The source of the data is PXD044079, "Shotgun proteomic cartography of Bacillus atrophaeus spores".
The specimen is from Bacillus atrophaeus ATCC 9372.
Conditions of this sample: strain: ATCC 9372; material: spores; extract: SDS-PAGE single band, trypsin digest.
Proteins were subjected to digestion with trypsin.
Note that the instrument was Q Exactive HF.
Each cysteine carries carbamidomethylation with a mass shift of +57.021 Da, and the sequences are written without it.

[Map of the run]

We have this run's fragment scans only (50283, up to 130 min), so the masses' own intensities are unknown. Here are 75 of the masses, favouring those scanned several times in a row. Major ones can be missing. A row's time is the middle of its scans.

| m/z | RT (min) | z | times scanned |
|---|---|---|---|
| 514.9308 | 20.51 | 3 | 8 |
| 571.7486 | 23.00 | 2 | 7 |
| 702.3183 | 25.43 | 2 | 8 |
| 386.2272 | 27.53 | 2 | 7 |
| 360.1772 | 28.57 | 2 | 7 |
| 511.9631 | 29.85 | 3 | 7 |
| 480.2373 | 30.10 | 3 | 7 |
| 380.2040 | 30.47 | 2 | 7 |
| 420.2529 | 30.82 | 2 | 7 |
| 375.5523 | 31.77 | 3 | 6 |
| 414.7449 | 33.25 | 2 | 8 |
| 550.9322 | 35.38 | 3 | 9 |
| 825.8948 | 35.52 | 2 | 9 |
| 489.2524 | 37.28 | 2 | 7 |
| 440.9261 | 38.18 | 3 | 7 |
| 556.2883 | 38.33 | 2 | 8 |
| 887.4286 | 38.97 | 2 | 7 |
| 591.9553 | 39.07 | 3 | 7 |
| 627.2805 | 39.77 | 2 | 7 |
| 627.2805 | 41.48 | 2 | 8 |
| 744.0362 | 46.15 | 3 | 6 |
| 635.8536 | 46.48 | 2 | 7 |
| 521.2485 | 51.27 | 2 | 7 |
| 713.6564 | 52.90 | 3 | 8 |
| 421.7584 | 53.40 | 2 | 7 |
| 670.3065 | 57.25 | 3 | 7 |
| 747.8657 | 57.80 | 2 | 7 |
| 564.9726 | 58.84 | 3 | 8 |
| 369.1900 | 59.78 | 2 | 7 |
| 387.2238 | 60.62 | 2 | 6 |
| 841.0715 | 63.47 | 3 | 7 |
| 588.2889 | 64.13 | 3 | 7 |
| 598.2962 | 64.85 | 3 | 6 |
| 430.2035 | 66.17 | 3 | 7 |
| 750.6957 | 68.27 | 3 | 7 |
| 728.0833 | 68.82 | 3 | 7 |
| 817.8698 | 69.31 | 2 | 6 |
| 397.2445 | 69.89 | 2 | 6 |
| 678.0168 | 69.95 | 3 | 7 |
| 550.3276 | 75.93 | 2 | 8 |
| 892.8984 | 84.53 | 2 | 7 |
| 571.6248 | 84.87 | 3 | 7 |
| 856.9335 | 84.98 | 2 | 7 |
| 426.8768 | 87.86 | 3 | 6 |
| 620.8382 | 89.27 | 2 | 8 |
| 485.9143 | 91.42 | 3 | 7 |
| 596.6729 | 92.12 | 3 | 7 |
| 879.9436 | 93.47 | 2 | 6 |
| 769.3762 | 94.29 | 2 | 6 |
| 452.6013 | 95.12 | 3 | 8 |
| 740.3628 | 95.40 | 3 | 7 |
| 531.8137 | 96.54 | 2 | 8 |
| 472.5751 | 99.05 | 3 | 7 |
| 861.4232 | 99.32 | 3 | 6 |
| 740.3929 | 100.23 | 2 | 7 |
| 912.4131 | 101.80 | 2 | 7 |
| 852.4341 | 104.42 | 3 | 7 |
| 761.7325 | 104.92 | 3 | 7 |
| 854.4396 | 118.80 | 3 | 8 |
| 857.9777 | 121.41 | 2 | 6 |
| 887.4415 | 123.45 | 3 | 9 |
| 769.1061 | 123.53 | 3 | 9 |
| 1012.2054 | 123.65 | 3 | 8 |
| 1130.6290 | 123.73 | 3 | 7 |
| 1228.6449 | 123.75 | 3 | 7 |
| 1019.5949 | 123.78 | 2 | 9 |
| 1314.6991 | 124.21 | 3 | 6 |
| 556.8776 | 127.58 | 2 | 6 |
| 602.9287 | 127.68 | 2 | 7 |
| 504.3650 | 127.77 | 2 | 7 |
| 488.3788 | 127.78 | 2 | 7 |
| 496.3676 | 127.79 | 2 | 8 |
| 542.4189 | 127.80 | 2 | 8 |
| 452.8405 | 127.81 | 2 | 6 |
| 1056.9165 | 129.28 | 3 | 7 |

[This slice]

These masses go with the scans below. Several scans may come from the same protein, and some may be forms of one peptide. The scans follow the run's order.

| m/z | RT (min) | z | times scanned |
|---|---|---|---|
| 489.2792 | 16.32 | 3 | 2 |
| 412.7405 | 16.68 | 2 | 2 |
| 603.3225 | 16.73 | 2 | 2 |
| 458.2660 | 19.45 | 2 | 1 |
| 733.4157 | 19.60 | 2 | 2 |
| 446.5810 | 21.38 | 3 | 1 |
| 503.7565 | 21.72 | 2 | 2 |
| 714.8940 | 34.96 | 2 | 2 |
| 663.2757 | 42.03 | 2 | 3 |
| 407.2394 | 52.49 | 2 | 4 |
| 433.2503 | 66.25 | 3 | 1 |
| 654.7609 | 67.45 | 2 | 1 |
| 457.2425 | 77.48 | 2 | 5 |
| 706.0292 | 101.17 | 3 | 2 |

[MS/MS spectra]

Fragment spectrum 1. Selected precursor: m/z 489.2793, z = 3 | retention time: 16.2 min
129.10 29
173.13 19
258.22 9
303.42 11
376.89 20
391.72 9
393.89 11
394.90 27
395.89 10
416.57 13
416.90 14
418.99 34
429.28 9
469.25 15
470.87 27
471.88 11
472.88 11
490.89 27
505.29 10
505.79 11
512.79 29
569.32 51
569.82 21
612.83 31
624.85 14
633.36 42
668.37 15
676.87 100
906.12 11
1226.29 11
Peptide call: unidentified

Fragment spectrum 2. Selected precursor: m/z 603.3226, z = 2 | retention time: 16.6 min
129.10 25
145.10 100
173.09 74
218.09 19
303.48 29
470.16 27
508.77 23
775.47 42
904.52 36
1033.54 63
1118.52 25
Peptide call: TAEETTNLKAK (90%)
Annotation:
129.10 y(1)-H2O
145.10 a(2)
173.09 b(2)
508.77 y(9)-NH3^2+
775.47 y(7)
904.52 y(8)
1033.54 y(9)

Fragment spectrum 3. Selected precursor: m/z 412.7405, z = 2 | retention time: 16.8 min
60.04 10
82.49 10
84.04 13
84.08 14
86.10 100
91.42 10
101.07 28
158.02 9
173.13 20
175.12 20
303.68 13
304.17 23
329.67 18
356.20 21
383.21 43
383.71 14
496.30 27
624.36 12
Peptide call: LSQLAHR (99%)
Annotation:
60.04 imm S
84.04 imm Q-NH3
86.10 imm L/I
101.07 imm Q
173.13 a(2)
175.12 y(1)
304.17 y(5)-NH3^2+
356.20 y(6)^2+
383.21 y(3)
496.30 y(4)
624.36 y(5)

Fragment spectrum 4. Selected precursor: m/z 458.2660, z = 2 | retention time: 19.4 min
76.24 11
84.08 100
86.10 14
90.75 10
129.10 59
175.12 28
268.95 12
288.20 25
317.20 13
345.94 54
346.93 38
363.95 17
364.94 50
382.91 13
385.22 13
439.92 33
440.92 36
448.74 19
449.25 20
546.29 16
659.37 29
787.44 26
Peptide call: KQIEEIR (99%)
Annotation:
84.08 imm K-NH3
86.10 imm L/I
175.12 y(1)
288.20 y(2)
385.22 y(6)-H2O^2+
546.29 y(4)
659.37 y(5)

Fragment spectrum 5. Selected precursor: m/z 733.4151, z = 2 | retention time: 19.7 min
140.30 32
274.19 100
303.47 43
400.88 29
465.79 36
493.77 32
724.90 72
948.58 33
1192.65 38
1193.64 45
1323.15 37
Peptide call: KLSQLAHREEVR (60%)
Annotation:
274.19 y(2)
724.90 parent-NH3^2+
1192.65 b(10)
1193.64 b(10) isotope

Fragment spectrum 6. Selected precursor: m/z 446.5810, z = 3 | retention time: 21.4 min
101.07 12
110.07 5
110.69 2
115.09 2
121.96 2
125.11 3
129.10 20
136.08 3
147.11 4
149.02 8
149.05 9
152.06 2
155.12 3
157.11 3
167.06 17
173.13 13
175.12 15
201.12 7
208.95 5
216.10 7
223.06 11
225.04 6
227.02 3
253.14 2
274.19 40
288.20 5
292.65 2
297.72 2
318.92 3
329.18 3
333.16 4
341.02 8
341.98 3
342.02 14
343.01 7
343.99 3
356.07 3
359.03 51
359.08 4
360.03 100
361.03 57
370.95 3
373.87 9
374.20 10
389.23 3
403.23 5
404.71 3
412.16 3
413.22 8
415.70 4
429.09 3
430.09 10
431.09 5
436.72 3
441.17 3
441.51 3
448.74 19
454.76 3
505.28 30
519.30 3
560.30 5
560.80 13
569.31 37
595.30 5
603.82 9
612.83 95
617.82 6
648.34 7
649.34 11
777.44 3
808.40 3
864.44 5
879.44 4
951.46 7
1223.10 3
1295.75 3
Peptide call: LSQLAHREEVR (99%)
Annotation:
101.07 imm Q
110.07 imm H
157.11 y(1)-H2O
173.13 a(2)
175.12 y(1)
201.12 b(2)
274.19 y(2)
329.18 b(3)
403.23 y(3)
404.71 y(6)-NH3^2+
413.22 y(6)^2+
448.74 y(7)^2+
505.28 y(8)^2+
560.30 y(9)-H2O^2+
560.80 y(9)-NH3^2+
569.31 y(9)^2+
603.82 y(10)-H2O^2+
612.83 y(10)^2+
808.40 y(6)-NH3
879.44 y(7)-NH3

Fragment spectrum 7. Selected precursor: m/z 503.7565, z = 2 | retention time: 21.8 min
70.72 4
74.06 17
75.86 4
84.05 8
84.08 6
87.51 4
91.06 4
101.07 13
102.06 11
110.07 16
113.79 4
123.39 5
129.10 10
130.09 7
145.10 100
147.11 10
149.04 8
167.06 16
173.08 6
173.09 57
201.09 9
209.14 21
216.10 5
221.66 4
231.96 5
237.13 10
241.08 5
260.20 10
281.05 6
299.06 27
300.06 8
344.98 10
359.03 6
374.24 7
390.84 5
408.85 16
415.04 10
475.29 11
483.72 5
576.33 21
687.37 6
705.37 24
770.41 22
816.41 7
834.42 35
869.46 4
Against scan 2, this peptide measures about 199.13 Da lighter. The peaks in common include scan 2's b(2). Moved by the same mass: scan 2's y(7) to 576.33 (y(5) here), y(8) to 705.37 (y(6) here), y(9) to 834.42 (y(7) here).
Peptide call: TAEETTNLK (99%)
Annotation:
74.06 a(1)
84.05 imm E-H2O
84.08 imm K-NH3
102.06 imm E
129.10 y(1)-H2O
130.09 y(1)-NH3
145.10 a(2)
147.11 y(1)
173.09 b(2)
201.09 internal-AE
216.10 internal-TN
260.20 y(2)
374.24 y(3)
475.29 y(4)
576.33 y(5)
687.37 y(6)-H2O
705.37 y(6)
816.41 y(7)-H2O
834.42 y(7)

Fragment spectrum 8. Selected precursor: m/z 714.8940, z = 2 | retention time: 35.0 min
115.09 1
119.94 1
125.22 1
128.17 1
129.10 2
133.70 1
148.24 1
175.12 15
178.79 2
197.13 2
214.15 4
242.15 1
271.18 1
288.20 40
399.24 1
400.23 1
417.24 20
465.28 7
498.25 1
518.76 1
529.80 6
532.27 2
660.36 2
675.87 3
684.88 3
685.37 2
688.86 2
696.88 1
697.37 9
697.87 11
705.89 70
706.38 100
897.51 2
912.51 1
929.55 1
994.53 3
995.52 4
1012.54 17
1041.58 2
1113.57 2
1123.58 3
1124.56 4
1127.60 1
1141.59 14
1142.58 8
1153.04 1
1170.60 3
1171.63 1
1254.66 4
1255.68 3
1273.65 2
Peptide call: QIEEIRKDELR (99%)
Annotation:
175.12 y(1)
214.15 a(2)
242.15 b(2)
271.18 y(2)-NH3
288.20 y(2)
399.24 y(3)-H2O
400.23 y(6)-NH3^2+
417.24 y(3)
465.28 y(7)^2+
498.25 b(8)-NH3^2+
529.80 y(8)^2+
532.27 y(4)
660.36 y(5)
705.89 parent-H2O^2+
706.38 parent-NH3^2+
897.51 b(7)
912.51 y(7)-NH3
929.55 y(7)
994.53 b(8)-H2O
995.52 b(8)-NH3
1012.54 b(8)
1041.58 y(8)-NH3
1123.58 b(9)-H2O
1124.56 b(9)-NH3
1141.59 b(9)
1170.60 y(9)-NH3
1254.66 b(10)

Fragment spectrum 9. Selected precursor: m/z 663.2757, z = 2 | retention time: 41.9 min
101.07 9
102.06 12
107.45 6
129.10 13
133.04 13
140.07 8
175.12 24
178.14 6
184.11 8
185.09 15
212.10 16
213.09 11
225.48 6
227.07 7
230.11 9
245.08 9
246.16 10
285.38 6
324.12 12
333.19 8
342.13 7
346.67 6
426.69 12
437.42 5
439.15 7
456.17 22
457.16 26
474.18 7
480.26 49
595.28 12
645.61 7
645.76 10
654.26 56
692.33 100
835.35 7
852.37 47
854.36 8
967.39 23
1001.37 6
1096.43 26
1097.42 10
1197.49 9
Peptide call: QTEDCPDSFAR (99%)
Annotation:
101.07 a(1)
102.06 imm E
133.04 imm C(cam)
175.12 y(1)
212.10 b(2)-H2O
213.09 b(2)-NH3
227.07 internal-ED-H2O
230.11 b(2)
245.08 internal-ED
246.16 y(2)
342.13 b(3)-NH3
346.67 y(6)^2+
426.69 y(7)^2+
456.17 b(4)-H2O
457.16 b(4)-NH3
474.18 b(4)
480.26 y(4)
595.28 y(5)
654.26 parent-H2O^2+
692.33 y(6)
835.35 y(7)-NH3
852.37 y(7)
967.39 y(8)
1096.43 y(9)
1197.49 y(10)

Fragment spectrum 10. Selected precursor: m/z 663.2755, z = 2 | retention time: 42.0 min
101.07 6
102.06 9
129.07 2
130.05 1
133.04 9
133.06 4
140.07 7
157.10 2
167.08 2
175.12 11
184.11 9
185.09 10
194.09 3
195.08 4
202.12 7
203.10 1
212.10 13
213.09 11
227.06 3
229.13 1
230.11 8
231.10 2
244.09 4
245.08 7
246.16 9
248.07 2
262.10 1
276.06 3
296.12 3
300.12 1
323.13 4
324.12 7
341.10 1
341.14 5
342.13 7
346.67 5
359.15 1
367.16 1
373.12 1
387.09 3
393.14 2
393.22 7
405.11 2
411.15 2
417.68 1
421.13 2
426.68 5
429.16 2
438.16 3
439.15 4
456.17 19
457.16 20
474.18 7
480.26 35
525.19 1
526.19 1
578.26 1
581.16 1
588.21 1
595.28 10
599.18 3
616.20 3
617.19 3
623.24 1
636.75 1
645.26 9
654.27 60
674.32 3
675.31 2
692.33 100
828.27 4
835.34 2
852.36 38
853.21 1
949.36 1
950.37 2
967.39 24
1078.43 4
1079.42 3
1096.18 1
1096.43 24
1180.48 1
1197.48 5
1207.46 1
Same precursor as scan 9 and at about the same time. The peaks in common include that scan's y(5), y(6), y(6)^2+, y(7), y(7)^2+, y(8), y(9) and y(10).
Peptide call: QTEDCPDSFAR (99%)
Annotation:
101.07 a(1)
102.06 imm E
133.04 imm C(cam)
175.12 y(1)
202.12 a(2)
203.10 internal-TE-CO
212.10 b(2)-H2O
213.09 b(2)-NH3
227.06 internal-ED-H2O
229.13 y(2)-NH3
230.11 b(2)
231.10 internal-TE
245.08 internal-ED
246.16 y(2)
248.07 internal-DC-CO
276.06 internal-DC
300.12 internal-PDS
341.14 b(3)-H2O
342.13 b(3)-NH3
346.67 y(6)^2+
359.15 b(3)
373.12 internal-DCP
387.09 internal-EDC-H2O
393.22 y(3)
405.11 internal-EDC
417.68 y(7)-H2O^2+
426.68 y(7)^2+
456.17 b(4)-H2O
457.16 b(4)-NH3
474.18 b(4)
480.26 y(4)
595.28 y(5)
616.20 b(5)-H2O
617.19 b(5)-NH3
654.27 parent-H2O^2+
674.32 y(6)-H2O
675.31 y(6)-NH3
692.33 y(6)
828.27 b(7)-H2O
835.34 y(7)-NH3
852.36 y(7)
950.37 y(8)-NH3
967.39 y(8)
1078.43 y(9)-H2O
1079.42 y(9)-NH3
1096.43 y(9)
1197.48 y(10)

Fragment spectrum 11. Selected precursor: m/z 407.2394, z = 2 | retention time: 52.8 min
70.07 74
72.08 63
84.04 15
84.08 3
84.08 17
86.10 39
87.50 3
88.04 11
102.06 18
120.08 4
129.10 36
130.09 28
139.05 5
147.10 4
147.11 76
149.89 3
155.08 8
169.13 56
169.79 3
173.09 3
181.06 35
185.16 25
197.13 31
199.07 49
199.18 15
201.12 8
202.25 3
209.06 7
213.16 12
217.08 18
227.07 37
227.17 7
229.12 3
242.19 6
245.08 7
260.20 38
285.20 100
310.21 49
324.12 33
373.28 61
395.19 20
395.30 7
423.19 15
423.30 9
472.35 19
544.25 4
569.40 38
Peptide call: EDPVLIK (99%)
Annotation:
70.07 imm P
72.08 imm V
84.04 imm E-H2O
84.08 imm K-NH3
86.10 imm L/I
88.04 imm D
102.06 a(1)
129.10 y(1)-H2O
130.09 y(1)-NH3
147.11 y(1)
169.13 internal-PV-CO
185.16 internal-VL-CO
197.13 internal-PV
199.18 internal-LI-CO
213.16 internal-VL
217.08 a(2)
227.07 b(2)-H2O
227.17 internal-LI
242.19 y(2)-H2O
245.08 b(2)
260.20 y(2)
285.20 y(5)^2+
310.21 internal-PVL
324.12 b(3)-H2O
373.28 y(3)
423.19 b(4)-H2O
423.30 internal-PVLI
472.35 y(4)
569.40 y(5)

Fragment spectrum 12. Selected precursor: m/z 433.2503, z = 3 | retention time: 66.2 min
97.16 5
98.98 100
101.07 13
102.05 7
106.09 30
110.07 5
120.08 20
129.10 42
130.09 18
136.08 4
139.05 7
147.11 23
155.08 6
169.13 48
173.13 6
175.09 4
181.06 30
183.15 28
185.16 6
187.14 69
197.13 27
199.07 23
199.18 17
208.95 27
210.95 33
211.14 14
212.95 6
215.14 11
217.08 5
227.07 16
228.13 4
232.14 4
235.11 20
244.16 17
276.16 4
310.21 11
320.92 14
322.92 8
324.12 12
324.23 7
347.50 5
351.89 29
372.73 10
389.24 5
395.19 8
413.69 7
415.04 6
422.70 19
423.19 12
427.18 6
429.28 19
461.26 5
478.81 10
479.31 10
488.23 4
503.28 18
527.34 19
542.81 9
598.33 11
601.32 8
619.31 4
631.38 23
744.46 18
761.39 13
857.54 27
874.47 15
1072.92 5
Relative to scan 11, the neutral mass is about 484.26 Da heavier. Recurring here: that scan's y(1). Shifted by that mass, divided by the ion's charge: that scan's y(2) to 744.46 (y(6) here), y(3) to 857.54 (y(7) here), y(5)^2+ to 527.34 (y(9)^2+ here).
Peptide call: EDPVLIKNLEK (99%)
Annotation:
102.05 a(1)
129.10 y(1)-H2O
130.09 y(1)-NH3
147.11 y(1)
217.08 a(2)
227.07 b(2)-H2O
276.16 y(2)
310.21 internal-PVL
324.12 b(3)-H2O
351.89 y(9)^3+
372.73 y(6)^2+
389.24 y(3)
429.28 y(7)^2+
478.81 y(8)^2+
479.31 y(8)^2+ isotope
503.28 y(4)
527.34 y(9)^2+
631.38 y(5)
744.46 y(6)
857.54 y(7)

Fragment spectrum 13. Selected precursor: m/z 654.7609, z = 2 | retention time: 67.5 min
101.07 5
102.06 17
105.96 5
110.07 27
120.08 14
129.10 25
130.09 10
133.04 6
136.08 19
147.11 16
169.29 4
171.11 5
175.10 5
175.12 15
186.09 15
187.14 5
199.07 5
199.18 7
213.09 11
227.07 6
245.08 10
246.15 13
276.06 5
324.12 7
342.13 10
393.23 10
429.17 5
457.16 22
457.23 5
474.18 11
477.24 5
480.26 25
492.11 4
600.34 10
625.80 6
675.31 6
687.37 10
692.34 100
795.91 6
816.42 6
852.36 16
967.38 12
Relative to scan 10, the neutral mass is about 17.03 Da lighter. Shared peaks include that scan's y(1), y(2), y(3), y(4), y(6), y(7) and y(8). Shifted by that mass: that scan's b(2) to 213.09, b(3) to 342.13, b(4) to 457.16.
Peptide call: (pyro)-QTEDCPDSFAR (99%)
Annotation:
101.07 imm Q
102.06 imm E
120.08 imm F
133.04 imm C(cam)
175.12 y(1)
213.09 b(2)
227.07 internal-ED-H2O
245.08 internal-ED
246.15 y(2)
276.06 internal-DC
324.12 b(3)-H2O
342.13 b(3)
393.23 y(3)
457.16 b(4)
480.26 y(4)
675.31 y(6)-NH3
692.34 y(6)
852.36 y(7)
967.38 y(8)

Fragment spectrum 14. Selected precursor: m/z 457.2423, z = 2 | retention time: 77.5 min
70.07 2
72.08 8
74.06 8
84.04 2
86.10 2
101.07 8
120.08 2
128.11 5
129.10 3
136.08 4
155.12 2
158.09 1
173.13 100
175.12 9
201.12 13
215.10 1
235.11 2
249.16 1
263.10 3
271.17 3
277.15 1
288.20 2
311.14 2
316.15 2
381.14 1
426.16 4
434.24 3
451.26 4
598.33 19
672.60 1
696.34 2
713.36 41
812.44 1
Peptide call: TVDFYLR (99%)
Annotation:
72.08 imm V
74.06 a(1)
86.10 imm L/I
120.08 imm F
136.08 imm Y
158.09 y(1)-NH3
173.13 a(2)
175.12 y(1)
201.12 b(2)
215.10 internal-VD
235.11 internal-DF-CO
249.16 internal-YL-CO
263.10 internal-DF
271.17 y(2)-NH3
277.15 internal-YL
288.20 y(2)
311.14 internal-FY
316.15 b(3)
426.16 internal-DFY
434.24 y(3)-NH3
451.26 y(3)
598.33 y(4)
713.36 y(5)
812.44 y(6)

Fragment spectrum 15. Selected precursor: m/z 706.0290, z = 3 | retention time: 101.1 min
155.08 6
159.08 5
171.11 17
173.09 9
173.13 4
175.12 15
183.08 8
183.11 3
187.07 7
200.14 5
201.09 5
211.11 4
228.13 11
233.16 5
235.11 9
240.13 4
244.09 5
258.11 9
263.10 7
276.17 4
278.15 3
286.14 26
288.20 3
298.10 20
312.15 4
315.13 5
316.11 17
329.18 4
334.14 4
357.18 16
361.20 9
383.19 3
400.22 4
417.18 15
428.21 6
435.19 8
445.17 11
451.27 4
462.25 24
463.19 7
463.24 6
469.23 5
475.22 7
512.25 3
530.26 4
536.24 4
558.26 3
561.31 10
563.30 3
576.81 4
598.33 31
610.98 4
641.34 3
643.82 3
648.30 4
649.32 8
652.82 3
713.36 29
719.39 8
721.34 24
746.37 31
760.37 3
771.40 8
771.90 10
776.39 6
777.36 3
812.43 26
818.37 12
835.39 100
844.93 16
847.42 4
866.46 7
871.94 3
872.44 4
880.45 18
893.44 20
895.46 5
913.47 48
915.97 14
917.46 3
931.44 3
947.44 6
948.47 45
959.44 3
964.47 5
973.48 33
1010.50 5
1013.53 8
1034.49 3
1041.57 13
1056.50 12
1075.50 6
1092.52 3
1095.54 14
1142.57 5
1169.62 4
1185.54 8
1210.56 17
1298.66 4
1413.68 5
Compared with scan 14, the neutral mass is about 1202.60 Da heavier. The peaks in common include scan 14's y(1), y(2), y(3), y(4), y(5) and y(6).
Peptide call: GLDAAFKDEQKTVDFYLR (99%)
Annotation:
171.11 b(2)
175.12 y(1)
258.11 internal-DAA
286.14 b(3)
288.20 y(2)
329.18 a(4)
357.18 b(4)
400.22 a(5)
428.21 b(5)
451.27 y(3)
576.81 y(9)-NH3^2+
598.33 y(4)
610.98 y(15)^3+
643.82 b(12)-H2O^2+
652.82 b(12)^2+
713.36 y(5)
771.40 y(12)^2+
771.90 y(12)^2+ isotope
812.43 y(6)
844.93 y(13)^2+
871.94 y(14)-NH3^2+
872.44 y(14)-NH3^2+ isotope
880.45 y(14)^2+
895.46 y(7)-H2O
913.47 y(7)
915.97 y(15)^2+
947.44 b(9)
964.47 y(16)-H2O^2+
973.48 y(16)^2+
1041.57 y(8)
1075.50 b(10)
1169.62 y(9)
1298.66 y(10)
1413.68 y(11)
Probably co-isolated: LNEYFPIEEMK (2+), giving b(2) 228.13, y(2) 278.15, y(4) 536.24, y(5) 649.32, y(6) 746.37, y(7) 893.44, y(8) 1056.50, y(9) 1185.54

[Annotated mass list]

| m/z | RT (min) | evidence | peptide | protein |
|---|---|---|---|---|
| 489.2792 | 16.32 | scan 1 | unknown | - |
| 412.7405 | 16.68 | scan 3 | LSQLAHR | Electron carrier protein (A0ABN3Z7X8) |
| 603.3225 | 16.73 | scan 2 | TAEETTNLKAK | Electron carrier protein (A0ABN3Z7X8) |
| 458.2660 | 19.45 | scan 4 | KQIEEIR | Electron carrier protein (A0ABN3Z7X8) |
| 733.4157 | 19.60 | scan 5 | KLSQLAHREEVR (uncertain) | Electron carrier protein (A0ABN3Z7X8), if the peptide is right |
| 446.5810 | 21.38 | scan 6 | LSQLAHREEVR | Electron carrier protein (A0ABN3Z7X8) |
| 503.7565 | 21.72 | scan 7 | TAEETTNLK | Electron carrier protein (A0ABN3Z7X8) |
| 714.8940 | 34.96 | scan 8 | QIEEIRKDELR | Electron carrier protein (A0ABN3Z7X8) |
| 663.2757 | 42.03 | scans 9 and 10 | QTEDCPDSFAR | Electron carrier protein (A0ABN3Z7X8) |
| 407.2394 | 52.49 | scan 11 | EDPVLIK | Electron carrier protein (A0ABN3Z7X8) |
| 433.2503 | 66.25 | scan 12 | EDPVLIKNLEK | Electron carrier protein (A0ABN3Z7X8) |
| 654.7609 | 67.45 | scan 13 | (pyro)-QTEDCPDSFAR | Electron carrier protein (A0ABN3Z7X8) |
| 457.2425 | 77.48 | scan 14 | TVDFYLR | Electron carrier protein (A0ABN3Z7X8) |
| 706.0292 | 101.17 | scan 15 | GLDAAFKDEQKTVDFYLR | Electron carrier protein (A0ABN3Z7X8) |

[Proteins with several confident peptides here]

- Scans 2, 3, 4, 6, 7, 8, 9, 10, 11, 12, 13, 14 and 15: 11 peptides of Electron carrier protein (BATR1942_02915, A0ABN3Z7X8). These scans cover residues 14-24, 39-61 and 82-121 of its 145 residues. Scan 5 may belong here too.